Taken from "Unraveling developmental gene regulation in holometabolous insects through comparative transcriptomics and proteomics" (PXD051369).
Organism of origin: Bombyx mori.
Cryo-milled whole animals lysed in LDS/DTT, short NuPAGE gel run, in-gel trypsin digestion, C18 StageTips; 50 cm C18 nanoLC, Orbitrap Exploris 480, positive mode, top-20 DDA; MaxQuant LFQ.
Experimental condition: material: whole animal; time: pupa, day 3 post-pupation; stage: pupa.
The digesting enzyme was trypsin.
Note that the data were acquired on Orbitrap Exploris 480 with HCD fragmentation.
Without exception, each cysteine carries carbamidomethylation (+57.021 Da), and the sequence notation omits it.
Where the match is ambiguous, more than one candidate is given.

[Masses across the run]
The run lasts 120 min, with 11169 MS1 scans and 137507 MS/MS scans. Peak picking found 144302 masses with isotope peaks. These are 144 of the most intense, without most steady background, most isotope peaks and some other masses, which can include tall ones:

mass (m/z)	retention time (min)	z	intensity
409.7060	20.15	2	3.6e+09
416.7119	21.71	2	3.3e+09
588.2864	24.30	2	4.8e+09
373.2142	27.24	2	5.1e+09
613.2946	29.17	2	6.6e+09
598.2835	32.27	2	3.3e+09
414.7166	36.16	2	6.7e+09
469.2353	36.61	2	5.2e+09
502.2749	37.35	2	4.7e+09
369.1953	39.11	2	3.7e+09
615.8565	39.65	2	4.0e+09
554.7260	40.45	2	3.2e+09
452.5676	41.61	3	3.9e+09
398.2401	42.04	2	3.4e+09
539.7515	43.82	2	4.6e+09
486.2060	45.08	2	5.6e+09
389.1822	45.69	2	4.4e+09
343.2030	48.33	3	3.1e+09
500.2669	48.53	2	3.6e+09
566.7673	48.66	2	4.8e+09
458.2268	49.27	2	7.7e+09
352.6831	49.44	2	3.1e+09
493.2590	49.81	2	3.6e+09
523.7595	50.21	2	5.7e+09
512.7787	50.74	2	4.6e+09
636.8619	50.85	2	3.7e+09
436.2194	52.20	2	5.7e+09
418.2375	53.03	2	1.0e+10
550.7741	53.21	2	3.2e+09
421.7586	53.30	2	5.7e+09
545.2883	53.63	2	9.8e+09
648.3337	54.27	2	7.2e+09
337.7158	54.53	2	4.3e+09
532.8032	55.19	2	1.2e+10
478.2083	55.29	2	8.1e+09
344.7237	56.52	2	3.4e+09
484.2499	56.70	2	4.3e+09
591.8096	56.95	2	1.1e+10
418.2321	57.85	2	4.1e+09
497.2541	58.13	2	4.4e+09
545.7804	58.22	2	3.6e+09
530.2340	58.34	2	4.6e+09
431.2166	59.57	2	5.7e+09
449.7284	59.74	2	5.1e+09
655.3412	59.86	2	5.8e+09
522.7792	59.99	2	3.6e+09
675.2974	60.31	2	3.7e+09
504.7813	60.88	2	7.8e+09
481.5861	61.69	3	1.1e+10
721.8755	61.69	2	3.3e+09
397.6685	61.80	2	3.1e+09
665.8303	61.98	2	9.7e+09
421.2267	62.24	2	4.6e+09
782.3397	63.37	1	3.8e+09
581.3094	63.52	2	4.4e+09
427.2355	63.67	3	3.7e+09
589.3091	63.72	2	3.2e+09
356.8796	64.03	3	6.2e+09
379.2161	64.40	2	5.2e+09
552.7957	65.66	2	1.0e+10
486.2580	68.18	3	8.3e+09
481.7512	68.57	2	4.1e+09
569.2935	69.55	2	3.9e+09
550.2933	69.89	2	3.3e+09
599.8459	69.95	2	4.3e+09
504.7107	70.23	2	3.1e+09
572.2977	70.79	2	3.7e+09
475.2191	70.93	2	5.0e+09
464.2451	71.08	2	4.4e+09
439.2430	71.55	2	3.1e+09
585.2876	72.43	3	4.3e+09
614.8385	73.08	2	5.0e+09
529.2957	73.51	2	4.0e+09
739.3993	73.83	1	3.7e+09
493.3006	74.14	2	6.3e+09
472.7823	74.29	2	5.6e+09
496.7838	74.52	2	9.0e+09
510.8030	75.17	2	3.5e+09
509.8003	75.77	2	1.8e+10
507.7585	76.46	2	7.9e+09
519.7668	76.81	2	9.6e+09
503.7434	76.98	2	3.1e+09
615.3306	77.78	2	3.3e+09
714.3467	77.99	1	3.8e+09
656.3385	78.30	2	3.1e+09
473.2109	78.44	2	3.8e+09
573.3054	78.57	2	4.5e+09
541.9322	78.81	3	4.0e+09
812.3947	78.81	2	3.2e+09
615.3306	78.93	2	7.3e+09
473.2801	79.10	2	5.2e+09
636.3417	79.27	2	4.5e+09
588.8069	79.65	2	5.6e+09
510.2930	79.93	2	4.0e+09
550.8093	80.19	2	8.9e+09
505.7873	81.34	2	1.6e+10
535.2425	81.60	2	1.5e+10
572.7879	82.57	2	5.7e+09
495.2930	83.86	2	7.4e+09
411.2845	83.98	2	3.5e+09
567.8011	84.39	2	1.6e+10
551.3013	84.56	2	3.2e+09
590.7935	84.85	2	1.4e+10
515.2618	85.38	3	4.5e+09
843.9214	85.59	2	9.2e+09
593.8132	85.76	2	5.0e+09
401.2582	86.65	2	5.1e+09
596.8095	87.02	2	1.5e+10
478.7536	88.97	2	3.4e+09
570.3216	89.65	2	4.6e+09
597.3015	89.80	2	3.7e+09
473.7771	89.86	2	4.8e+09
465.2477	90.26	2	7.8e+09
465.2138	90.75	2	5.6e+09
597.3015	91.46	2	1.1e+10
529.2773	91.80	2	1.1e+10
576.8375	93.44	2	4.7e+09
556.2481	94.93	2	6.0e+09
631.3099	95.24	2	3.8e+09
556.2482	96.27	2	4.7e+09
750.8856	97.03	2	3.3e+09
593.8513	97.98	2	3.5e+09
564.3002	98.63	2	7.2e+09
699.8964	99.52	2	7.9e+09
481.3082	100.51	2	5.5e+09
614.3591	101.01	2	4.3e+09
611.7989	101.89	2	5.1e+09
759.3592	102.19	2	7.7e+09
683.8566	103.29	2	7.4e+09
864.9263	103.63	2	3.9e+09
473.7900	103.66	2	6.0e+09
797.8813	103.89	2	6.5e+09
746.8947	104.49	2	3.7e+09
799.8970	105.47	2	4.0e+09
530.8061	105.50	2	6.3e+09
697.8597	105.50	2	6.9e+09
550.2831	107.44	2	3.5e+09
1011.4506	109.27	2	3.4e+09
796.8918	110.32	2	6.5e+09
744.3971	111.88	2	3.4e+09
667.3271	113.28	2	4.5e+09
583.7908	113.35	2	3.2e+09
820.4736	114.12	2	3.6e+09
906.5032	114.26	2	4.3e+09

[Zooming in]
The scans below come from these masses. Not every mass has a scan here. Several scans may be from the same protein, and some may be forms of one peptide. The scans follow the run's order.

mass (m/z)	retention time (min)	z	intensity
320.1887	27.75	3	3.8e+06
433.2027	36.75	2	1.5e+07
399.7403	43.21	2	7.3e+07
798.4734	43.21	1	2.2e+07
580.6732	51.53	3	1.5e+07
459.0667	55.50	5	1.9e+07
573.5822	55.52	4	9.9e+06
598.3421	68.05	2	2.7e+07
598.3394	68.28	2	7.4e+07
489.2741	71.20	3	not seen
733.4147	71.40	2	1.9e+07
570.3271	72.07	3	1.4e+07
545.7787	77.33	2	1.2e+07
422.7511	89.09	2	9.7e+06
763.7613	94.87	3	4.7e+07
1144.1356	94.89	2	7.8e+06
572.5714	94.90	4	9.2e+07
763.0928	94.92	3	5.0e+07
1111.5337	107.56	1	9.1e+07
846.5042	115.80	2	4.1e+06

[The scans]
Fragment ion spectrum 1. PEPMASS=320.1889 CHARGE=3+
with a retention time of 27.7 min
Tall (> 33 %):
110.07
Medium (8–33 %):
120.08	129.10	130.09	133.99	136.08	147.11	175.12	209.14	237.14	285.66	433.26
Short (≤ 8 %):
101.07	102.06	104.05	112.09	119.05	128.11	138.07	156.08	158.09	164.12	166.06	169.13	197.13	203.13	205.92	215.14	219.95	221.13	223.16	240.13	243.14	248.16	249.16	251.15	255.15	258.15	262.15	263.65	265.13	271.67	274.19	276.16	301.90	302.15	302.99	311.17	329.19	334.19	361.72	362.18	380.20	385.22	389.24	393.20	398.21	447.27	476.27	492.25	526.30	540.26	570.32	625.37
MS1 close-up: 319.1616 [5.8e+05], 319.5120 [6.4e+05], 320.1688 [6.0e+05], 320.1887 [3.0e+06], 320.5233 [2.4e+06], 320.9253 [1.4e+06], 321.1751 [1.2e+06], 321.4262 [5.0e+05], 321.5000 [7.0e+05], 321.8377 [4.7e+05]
Interpreted peaks:
imm(E) 102.06
imm(H) 110.07
y1-H2O 129.10
y1-NH3 130.09
y1 147.11
VP-CO internal 169.13
VP internal 197.13
a2 209.14
IE-CO internal 215.14
HI-CO internal 223.16
b2 237.14
IE internal 243.14
HI internal 251.15
y2-H2O 258.15
y4++ 263.65
y2 276.16
b5++ 285.66
b3 334.19
y6++ 361.72
HIE internal 380.20
y3 389.24
b4 433.26
PVHI internal 447.27
y4 526.30
b5 570.32
y5 625.37
Candidate: HVPVHIEK
Confidence: 99%
Other possibilities: nothing close

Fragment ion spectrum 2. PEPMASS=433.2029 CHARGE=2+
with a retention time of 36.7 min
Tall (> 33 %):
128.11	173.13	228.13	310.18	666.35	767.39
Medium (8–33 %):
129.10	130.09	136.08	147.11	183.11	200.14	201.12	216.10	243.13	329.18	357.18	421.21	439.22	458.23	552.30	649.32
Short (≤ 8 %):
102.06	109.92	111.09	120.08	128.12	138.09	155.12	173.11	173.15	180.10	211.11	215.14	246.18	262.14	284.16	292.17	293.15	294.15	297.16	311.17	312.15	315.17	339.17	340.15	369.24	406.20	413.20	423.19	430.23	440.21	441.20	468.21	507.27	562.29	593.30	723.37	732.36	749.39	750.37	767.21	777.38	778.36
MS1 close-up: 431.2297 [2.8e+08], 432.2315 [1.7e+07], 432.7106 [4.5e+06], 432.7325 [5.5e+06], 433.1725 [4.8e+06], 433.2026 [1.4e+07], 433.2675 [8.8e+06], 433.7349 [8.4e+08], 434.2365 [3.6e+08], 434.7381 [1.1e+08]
Interpreted peaks: no assignments
Candidate: no peptide assigned

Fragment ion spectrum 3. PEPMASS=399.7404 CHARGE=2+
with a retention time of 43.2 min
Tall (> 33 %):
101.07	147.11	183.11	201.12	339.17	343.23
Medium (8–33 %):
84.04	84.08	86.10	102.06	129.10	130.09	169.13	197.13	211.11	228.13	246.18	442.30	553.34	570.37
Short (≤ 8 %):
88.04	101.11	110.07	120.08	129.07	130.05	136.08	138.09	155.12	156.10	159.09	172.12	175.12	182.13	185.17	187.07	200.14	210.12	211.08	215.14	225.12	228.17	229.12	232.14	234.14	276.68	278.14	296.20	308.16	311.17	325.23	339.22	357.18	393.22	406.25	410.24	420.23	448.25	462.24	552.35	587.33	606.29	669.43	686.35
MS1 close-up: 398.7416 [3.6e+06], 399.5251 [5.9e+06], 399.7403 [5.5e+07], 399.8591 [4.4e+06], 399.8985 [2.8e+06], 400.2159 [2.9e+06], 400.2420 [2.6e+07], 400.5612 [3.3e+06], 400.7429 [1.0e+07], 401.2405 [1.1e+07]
Interpreted peaks:
imm(E-H2O) 84.04
imm(K-NH3) 84.08
imm(Q) 101.07
imm(K) 101.11
a1 102.06
y1-H2O 129.10
y1-NH3 130.09
y1 147.11
VP-CO internal 169.13
VP internal 197.13
VQ-CO internal 200.14
a2 201.12
b2-H2O 211.11
VQ internal 228.13
y2-H2O 228.17
b2 229.12
y2 246.18
VPV internal 296.20
y3-H2O 325.23
b3-H2O 339.17
y3 343.23
b3 357.18
y4 442.30
y5-NH3 553.34
y5 570.37
y6 669.43
Candidate: EVQVPVK
Confidence: 98%
Other possibilities: nothing close

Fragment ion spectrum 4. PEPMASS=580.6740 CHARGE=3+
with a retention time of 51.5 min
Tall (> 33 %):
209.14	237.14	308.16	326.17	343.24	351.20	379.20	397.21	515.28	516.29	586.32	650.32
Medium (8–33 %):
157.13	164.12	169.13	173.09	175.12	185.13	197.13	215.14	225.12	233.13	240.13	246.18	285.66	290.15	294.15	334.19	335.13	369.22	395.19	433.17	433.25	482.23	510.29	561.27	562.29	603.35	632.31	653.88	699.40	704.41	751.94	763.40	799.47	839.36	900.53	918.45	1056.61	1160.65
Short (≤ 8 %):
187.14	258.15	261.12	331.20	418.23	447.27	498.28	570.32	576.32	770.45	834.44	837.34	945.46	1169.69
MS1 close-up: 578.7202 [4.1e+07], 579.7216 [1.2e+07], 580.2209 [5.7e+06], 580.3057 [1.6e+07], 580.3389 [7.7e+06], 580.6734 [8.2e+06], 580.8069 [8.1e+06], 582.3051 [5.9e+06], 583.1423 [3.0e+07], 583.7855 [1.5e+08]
Interpreted peaks:
a2 209.14
b2 237.14
y2 246.18
b5++ 285.66
b3 334.19
y3 343.24
b4 433.25
PVHI internal 447.27
b9-H2O++ 510.29
b5 570.32
PVHIE internal 576.32
y5-NH3 586.32
y5 603.35
y11++ 653.88
PVHIEK internal 704.41
y13++ 751.94
y7 799.47
y9 1056.61
y10 1169.69
Candidate: HVPVHIEKPVPYPVK isolated at M+1
Confidence: 99%
Other possibilities: nothing close

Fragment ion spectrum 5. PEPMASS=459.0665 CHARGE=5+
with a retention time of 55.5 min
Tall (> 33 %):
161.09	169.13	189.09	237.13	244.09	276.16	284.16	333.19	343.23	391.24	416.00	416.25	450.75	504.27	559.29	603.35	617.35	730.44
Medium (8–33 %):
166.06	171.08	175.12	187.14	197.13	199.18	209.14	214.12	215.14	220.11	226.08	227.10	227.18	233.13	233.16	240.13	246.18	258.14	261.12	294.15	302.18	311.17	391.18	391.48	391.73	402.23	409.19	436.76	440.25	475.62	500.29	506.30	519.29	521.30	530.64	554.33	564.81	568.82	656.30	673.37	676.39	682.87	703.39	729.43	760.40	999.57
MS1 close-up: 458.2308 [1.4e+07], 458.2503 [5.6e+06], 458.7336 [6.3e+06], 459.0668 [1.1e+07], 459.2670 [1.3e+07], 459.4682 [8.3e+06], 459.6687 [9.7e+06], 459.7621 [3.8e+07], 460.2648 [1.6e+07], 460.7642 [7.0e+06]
Interpreted peaks:
a2 209.14
b2 237.13
y2 246.18
y5++ 302.18
y3 343.23
y7-NH3++ 391.73
b7++ 402.23
b8++ 450.75
b9++ 500.29
y4 506.30
b14+++ 530.64
b10++ 568.82
y5 603.35
b12++ 682.87
b9 999.57
Candidate: VHVDRPVPVHVEKPVPYPVK
Confidence: 99%
Other possibilities: nothing close

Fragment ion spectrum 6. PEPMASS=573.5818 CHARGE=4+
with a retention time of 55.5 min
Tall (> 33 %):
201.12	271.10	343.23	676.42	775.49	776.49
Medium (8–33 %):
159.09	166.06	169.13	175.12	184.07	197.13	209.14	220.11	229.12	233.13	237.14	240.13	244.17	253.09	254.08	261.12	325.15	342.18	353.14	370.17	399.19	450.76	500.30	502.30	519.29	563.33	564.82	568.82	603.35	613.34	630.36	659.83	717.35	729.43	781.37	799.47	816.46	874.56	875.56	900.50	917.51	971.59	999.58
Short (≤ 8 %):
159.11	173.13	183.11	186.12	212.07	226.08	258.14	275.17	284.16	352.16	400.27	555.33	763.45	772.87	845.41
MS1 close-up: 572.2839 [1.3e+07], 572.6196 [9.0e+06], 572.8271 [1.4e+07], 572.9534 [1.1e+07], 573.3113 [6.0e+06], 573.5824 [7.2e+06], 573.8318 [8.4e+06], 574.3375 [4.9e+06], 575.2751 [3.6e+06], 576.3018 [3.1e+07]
The same neutral mass as scan 5, at another charge and at about the same time. Shared peaks include scan 5's b2, b8++, b9, b10++, y3 and y5.
Interpreted peaks:
a2 209.14
b2 237.14
y3 343.23
b8++ 450.76
b10++ 568.82
y5 603.35
y7 799.47
b8 900.50
b9 999.58
Candidate: VHVDRPVPVHVEKPVPYPVK
Confidence: 90%
Other possibilities: nothing close
Likely co-fragmented peptide: DLTSVQNLQK, charge 2, m/z 573.31; its peaks: b2 229.12, y2 275.17, y4 502.30, y5 630.36, y6 729.43, y7 816.46, y8 917.51

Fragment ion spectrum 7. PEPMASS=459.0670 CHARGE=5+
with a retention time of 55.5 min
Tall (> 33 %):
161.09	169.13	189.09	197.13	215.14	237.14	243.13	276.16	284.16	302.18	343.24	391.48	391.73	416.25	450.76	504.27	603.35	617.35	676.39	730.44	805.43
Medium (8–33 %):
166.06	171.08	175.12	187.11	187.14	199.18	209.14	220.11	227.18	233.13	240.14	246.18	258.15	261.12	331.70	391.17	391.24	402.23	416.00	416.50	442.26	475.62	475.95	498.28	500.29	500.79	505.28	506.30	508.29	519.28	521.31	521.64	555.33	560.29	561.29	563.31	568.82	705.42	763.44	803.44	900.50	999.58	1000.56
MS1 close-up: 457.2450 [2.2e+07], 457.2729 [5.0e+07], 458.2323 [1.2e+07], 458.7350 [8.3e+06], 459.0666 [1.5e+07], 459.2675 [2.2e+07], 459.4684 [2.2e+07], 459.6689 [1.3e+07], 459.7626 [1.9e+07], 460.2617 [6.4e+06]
Same neutral mass as scan 6, at another charge and at about the same time. Shared peaks include scan 6's b2, b8, b8++, b9, b10++, y3 and y5.
Interpreted peaks:
a2 209.14
b2 237.14
y2 246.18
y5++ 302.18
y3 343.24
y7-NH3++ 391.73
b7++ 402.23
b8++ 450.76
b13+++ 498.28
b9++ 500.29
y4 506.30
b10++ 568.82
y5 603.35
b7 803.44
b8 900.50
b9 999.58
Candidate: VHVDRPVPVHVEKPVPYPVK
Confidence: 99%
Other possibilities: nothing close

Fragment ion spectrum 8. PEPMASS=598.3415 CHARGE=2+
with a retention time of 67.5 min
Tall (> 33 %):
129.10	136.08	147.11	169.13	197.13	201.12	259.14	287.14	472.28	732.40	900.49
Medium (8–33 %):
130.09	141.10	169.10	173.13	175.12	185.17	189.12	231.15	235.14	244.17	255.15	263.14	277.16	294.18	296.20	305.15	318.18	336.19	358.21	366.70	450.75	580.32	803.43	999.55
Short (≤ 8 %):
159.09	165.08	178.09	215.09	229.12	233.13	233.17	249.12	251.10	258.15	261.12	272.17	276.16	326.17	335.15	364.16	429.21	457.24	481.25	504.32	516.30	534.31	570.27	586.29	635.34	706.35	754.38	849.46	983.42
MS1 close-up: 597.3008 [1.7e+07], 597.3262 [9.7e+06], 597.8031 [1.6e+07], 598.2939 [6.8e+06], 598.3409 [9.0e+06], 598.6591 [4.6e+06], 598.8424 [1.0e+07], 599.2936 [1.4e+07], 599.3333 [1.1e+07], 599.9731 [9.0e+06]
Interpreted peaks:
y1-H2O 129.10
y1-NH3 130.09
imm(Y) 136.08
PA-CO internal 141.10
y1 147.11
PA internal 169.10
a2 169.13
b2 197.13
VE-CO internal 201.12
VE internal 229.12
PY-CO internal 233.13
y2-H2O 258.15
PY internal 261.12
PVP internal 294.18
b3 296.20
PVE internal 326.17
y6++ 366.70
y8++ 450.75
PYPV internal 457.24
y4 472.28
PYPVE internal 586.29
y5 635.34
y6 732.40
y7 803.43
y8 900.49
y9 999.55
Candidate: VPVPAPYPVEK
Confidence: 99%
Other possibilities: nothing close

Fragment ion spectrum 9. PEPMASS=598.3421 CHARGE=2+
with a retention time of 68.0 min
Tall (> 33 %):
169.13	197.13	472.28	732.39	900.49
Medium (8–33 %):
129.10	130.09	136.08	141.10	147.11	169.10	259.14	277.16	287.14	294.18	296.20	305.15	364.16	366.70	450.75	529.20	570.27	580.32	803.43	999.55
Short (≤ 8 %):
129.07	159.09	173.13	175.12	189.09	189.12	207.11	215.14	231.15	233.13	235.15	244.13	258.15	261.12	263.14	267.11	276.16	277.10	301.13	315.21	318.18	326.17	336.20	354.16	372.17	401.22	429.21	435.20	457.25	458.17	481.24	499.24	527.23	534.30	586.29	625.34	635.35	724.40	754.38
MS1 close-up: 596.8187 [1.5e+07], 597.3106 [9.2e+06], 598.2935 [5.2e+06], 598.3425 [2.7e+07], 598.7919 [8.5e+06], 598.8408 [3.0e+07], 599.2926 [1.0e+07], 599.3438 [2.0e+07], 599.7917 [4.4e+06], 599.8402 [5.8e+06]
The same precursor as scan 8. The peaks in common include that scan's y4, y5, y6, y6++, y7, y8, y8++ and y9.
Interpreted peaks:
y1-H2O 129.10
y1-NH3 130.09
imm(Y) 136.08
PA-CO internal 141.10
y1 147.11
PA internal 169.10
a2 169.13
b2 197.13
PY-CO internal 233.13
y2-H2O 258.15
PY internal 261.12
y2 276.16
PVP internal 294.18
b3 296.20
PVE internal 326.17
y6++ 366.70
y8++ 450.75
PYPV internal 457.25
y4 472.28
PYPVE internal 586.29
PVPAPY internal 625.34
y5 635.35
b7 724.40
y6 732.39
y7 803.43
y8 900.49
y9 999.55
Candidate: VPVPAPYPVEK
Confidence: 99%
Other possibilities: nothing close

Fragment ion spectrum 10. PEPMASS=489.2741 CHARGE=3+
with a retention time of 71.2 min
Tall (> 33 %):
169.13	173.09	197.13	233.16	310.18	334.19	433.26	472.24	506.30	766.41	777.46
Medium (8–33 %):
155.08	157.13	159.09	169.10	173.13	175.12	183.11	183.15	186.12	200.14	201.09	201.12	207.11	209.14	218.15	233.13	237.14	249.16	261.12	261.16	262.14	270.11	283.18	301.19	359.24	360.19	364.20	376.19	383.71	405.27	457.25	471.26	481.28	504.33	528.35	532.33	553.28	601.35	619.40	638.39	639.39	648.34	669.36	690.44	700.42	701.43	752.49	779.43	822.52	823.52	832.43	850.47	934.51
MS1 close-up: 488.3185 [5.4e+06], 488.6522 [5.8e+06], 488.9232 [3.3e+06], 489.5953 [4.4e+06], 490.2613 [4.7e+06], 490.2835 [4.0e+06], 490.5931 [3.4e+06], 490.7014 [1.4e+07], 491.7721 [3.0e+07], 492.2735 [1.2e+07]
Interpreted peaks:
a2 169.13
b2 197.13
y2 310.18
PVH internal 334.19
YPV internal 360.19
y6++ 383.71
b4 433.26
PYPV internal 457.25
a5 504.33
y4 506.30
b5 532.33
PVHVPA internal 601.35
y5 669.36
b7 700.42
y6 766.41
y8 934.51
Candidate: VPVHVPAPYPVYK
Confidence: 90%
Other possibilities: nothing close

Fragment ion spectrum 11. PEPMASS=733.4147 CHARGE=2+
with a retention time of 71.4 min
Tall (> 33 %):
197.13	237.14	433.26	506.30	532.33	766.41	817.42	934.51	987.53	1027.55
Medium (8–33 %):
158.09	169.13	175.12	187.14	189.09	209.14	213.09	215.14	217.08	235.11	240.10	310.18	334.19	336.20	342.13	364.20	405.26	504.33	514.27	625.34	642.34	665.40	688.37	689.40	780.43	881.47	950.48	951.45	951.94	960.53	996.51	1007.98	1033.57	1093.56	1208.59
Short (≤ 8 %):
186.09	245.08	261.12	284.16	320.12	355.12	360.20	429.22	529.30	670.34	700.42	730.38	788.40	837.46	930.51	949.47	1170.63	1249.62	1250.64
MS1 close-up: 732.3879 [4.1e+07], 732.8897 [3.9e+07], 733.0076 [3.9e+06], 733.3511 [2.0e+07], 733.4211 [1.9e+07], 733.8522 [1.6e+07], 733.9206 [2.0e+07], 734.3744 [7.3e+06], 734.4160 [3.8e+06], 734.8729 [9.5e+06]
The same neutral mass as scan 10, in a different charge state and at about the same time. The peaks in common include that scan's b2, b4, b5, b7, y2, y4, y6 and y8.
Interpreted peaks:
a2 169.13
b2 197.13
y2 310.18
PVH internal 334.19
VHV internal 336.20
YPV internal 360.20
a4 405.26
PAPY internal 429.22
b4 433.26
a5 504.33
y4 506.30
b10++ 529.30
b5 532.33
PAPYPV internal 625.34
b7 700.42
y6 766.41
y7 837.46
y8 934.51
b9 960.53
y9 1033.57
y10 1170.63
Candidate: VPVHVPAPYPVYK
Confidence: 99%
Other possibilities: nothing close

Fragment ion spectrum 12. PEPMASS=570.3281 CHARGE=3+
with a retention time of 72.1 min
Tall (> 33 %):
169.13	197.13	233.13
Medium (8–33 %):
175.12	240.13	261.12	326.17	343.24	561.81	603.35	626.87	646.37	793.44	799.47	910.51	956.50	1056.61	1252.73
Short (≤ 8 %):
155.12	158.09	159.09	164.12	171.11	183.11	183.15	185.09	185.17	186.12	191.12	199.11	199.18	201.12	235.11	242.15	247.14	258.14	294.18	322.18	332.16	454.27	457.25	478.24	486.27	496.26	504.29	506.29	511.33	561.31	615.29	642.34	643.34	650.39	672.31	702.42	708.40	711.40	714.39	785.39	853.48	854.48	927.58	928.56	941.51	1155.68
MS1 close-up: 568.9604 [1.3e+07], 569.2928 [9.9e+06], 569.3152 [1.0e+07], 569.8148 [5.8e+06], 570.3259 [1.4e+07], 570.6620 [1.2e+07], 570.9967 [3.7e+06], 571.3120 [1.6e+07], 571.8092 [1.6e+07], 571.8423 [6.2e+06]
Interpreted peaks:
a2 169.13
b2 197.13
PY-CO internal 233.13
EK-H2O internal 240.13
EK internal 258.14
PY internal 261.12
b3 294.18
PVE internal 326.17
y3 343.24
PVEK internal 454.27
b4 457.25
b9++ 504.29
y5 603.35
y11++ 626.87
PVEKPV internal 650.39
y6 702.42
y12++ 708.40
PYPVEK internal 714.39
y7 799.47
b8 910.51
y9 1056.61
y10 1155.68
y11 1252.73
Candidate: PVPYPVEKPVPYPVK
Confidence: 99%
Other possibilities: nothing close

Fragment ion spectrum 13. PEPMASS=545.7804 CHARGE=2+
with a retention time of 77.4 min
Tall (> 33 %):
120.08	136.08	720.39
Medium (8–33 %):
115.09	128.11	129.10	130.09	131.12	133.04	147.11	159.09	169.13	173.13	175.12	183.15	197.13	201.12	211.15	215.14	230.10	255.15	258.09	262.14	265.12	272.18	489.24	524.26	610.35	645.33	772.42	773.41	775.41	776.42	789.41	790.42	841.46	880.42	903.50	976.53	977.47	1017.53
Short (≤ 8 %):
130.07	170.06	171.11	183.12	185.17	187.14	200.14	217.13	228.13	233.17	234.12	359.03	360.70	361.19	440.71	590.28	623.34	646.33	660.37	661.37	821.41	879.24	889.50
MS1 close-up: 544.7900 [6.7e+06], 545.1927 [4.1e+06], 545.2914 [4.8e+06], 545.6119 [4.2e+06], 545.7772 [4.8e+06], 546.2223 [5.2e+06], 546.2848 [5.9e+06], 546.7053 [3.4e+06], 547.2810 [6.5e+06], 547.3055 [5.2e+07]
Interpreted peaks:
imm(C(cam)) 133.04
imm(Y) 136.08
imm(W) 159.09
y1 175.12
a2 183.15
b2 211.15
y5++ 360.70
y6++ 440.71
y7++ 489.24
y3 524.26
y4 623.34
y5 720.39
y6 880.42
y7 977.47
Candidate: IPCPVYWR
Confidence: 99%
Other possibilities: nothing close

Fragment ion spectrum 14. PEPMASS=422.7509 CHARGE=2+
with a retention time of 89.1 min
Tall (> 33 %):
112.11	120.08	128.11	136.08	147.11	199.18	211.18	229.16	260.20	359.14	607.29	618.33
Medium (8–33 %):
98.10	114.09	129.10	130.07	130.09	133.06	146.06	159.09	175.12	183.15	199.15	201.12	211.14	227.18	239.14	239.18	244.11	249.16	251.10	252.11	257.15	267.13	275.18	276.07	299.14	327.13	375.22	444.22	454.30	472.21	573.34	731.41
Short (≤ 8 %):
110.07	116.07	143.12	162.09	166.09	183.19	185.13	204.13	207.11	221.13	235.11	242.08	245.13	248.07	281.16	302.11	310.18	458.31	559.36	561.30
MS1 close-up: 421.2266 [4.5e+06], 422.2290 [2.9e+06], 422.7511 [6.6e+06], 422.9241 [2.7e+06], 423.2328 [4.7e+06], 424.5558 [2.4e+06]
Interpreted peaks:
y1-H2O 129.10
y1-NH3 130.09
y1 147.11
imm(W) 159.09
a2 199.18
b2 227.18
y2 260.20
GWD internal 359.14
y3 375.22
y4 561.30
y5 618.33
y6 731.41
Candidate: LLGWDLK
Confidence: 99%
Other possibilities: nothing close

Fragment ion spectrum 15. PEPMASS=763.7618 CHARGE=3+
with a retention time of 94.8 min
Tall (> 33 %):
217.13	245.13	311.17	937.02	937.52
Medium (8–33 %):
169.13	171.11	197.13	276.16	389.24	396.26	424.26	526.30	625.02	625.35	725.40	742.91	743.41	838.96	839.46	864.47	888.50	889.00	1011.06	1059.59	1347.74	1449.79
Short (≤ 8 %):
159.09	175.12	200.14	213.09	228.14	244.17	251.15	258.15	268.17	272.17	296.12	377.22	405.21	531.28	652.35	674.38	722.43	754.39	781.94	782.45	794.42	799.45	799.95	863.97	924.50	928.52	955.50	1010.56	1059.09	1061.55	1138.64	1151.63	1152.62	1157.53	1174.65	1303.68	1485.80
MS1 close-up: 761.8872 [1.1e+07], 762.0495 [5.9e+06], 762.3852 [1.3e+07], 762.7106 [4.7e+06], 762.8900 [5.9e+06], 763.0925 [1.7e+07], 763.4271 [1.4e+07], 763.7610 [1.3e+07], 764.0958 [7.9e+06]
Interpreted peaks:
b2 171.11
y2-H2O 258.15
b3 268.17
y2 276.16
PVN internal 311.17
y3 389.24
PVNI internal 424.26
y4 526.30
y6 722.43
b7 725.40
y13++ 781.94
y13++ isotope 782.45
y14++ 838.96
y14++ isotope 839.46
y15++ 888.50
y15++ isotope 889.00
y16-NH3++ 928.52
y16++ 937.02
y16++ isotope 937.52
y17++ 1010.56
y17++ isotope 1011.06
y18++ 1059.09
y18++ isotope 1059.59
y9 1138.64
y12 1449.79
Candidate: AVPFPVNIPVDRPYPVHIEK isolated at M+2
Confidence: 99%
Other possibilities: nothing close

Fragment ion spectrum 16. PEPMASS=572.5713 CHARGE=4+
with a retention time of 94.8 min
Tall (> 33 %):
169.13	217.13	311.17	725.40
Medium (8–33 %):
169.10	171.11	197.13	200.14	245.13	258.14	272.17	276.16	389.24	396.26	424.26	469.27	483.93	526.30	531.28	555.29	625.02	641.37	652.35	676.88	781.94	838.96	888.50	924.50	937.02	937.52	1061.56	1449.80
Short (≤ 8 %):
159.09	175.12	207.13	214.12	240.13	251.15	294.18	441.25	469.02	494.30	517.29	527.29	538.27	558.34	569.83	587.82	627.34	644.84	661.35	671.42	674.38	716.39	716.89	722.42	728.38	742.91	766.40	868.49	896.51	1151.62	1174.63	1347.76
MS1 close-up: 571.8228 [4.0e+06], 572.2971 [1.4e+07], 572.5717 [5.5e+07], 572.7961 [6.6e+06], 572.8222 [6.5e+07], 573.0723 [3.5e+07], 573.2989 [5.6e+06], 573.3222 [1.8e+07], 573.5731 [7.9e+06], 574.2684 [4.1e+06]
Interpreted peaks:
b2 171.11
y2-H2O 258.14
y2 276.16
PVN internal 311.17
y3 389.24
PVNI internal 424.26
y12+++ 483.93
y4 526.30
PFPVN internal 555.29
y9++ 569.83
y16+++ 625.02
y10++ 627.34
y11++ 676.88
y12-H2O++ 716.39
y12-NH3++ 716.89
y6 722.42
b7 725.40
y13++ 781.94
y14++ 838.96
y15++ 888.50
y16++ 937.02
y16++ isotope 937.52
y12 1449.80
Candidate: AVPFPVNIPVDRPYPVHIEK
Confidence: 99%
Other possibilities: nothing close

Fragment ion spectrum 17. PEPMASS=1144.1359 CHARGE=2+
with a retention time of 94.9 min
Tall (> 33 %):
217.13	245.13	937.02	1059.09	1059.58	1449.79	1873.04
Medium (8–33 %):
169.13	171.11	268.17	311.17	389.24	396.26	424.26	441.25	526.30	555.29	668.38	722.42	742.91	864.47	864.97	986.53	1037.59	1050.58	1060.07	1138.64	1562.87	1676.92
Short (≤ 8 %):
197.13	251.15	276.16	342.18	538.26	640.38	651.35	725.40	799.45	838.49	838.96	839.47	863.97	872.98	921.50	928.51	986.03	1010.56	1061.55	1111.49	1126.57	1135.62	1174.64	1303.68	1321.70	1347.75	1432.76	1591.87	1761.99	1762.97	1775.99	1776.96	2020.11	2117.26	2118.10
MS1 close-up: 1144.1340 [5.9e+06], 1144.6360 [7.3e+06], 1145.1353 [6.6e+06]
The same neutral mass as scan 16, at another charge and at about the same time. Shared peaks include that scan's b7, y2, y3, y4, y6, y12, y14++ and y16++.
Interpreted peaks:
VP-CO internal 169.13
b2 171.11
VP internal 197.13
PF-CO internal 217.13
PF internal 245.13
HI internal 251.15
b3 268.17
y2 276.16
PVN internal 311.17
PFP internal 342.18
y3 389.24
PVNI internal 424.26
VPFP internal 441.25
y4 526.30
PFPVN internal 555.29
PFPVNI internal 668.38
y6 722.42
b7 725.40
b8 838.49
y14++ 838.96
b16-NH3++ 872.98
y16-NH3++ 928.51
y16++ 937.02
y17++ 1010.56
y18-NH3++ 1050.58
y18++ 1059.09
precursor-NH3++ 1135.62
y9 1138.64
y12-NH3 1432.76
y12 1449.79
y13 1562.87
y14 1676.92
b16 1761.99
y15 1775.99
y16 1873.04
y17 2020.11
Candidate: AVPFPVNIPVDRPYPVHIEK
Confidence: 99%
Other possibilities: nothing close

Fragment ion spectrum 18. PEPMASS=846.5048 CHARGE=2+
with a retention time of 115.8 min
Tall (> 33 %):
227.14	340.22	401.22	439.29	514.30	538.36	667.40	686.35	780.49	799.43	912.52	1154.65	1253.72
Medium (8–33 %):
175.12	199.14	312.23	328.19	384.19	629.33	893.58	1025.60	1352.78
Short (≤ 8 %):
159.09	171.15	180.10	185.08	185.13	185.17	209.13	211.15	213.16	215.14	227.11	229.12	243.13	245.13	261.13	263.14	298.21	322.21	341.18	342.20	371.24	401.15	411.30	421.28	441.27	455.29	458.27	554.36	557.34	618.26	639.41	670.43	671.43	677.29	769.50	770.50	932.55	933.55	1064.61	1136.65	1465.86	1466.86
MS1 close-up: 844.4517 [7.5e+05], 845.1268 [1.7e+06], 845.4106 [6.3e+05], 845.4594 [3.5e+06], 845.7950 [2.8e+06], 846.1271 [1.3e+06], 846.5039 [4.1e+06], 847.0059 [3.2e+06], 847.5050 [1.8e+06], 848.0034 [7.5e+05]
Interpreted peaks: no assignments
Candidate: not identified
Several fragments fit a peptide of similar m/z: LM[+15.9949]LPLGTIGGLEMQMYVIVSPVR, charge 3, m/z 845.13; its peaks: y1 175.12, b2 261.13, y3 371.24, y4 458.27, y5 557.34, y6 670.43, b9 912.52

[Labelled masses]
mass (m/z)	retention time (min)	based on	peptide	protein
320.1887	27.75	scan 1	HVPVHIEK	BmorCPG12
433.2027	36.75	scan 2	unknown	-
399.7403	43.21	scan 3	EVQVPVK	BmorCPG12
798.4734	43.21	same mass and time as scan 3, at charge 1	EVQVPVK	BmorCPG12
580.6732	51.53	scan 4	HVPVHIEKPVPYPVK isolated at M+1	BmorCPG12
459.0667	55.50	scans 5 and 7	VHVDRPVPVHVEKPVPYPVK	BmorCPG12
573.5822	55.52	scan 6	VHVDRPVPVHVEKPVPYPVK	BmorCPG12
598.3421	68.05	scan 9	VPVPAPYPVEK	BmorCPG12
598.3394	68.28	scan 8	VPVPAPYPVEK	BmorCPG12
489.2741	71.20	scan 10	VPVHVPAPYPVYK	BmorCPG12
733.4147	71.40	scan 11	VPVHVPAPYPVYK	BmorCPG12
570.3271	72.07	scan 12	PVPYPVEKPVPYPVK	BmorCPG12
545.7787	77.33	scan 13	IPCPVYWR	ADAMTS-1
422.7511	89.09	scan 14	LLGWDLK	ADAMTS-1
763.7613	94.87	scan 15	AVPFPVNIPVDRPYPVHIEK isolated at M+2	BmorCPG12
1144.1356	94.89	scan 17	AVPFPVNIPVDRPYPVHIEK	BmorCPG12
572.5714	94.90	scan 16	AVPFPVNIPVDRPYPVHIEK	BmorCPG12
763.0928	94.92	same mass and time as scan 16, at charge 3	AVPFPVNIPVDRPYPVHIEK	BmorCPG12
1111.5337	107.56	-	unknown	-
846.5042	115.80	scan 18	unknown	-

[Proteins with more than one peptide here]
- Scans 1, 3, 4, 5, 6, 7, 8, 9, 10, 11, 12, 15, 16 and 17: 8 peptides of Putative cuticle protein (BmorCPG12, C0H6D9). These scans cover residues 200-219, 241-286 and 295-329 of its 354 residues.
- Scans 13 and 14: 2 peptides of A disintegrin and metalloproteinase with thrombospondin motifs 1 (ADAMTS-1, Q5W7F4). These scans cover residues 46-52 and 898-905 of its 1007 residues.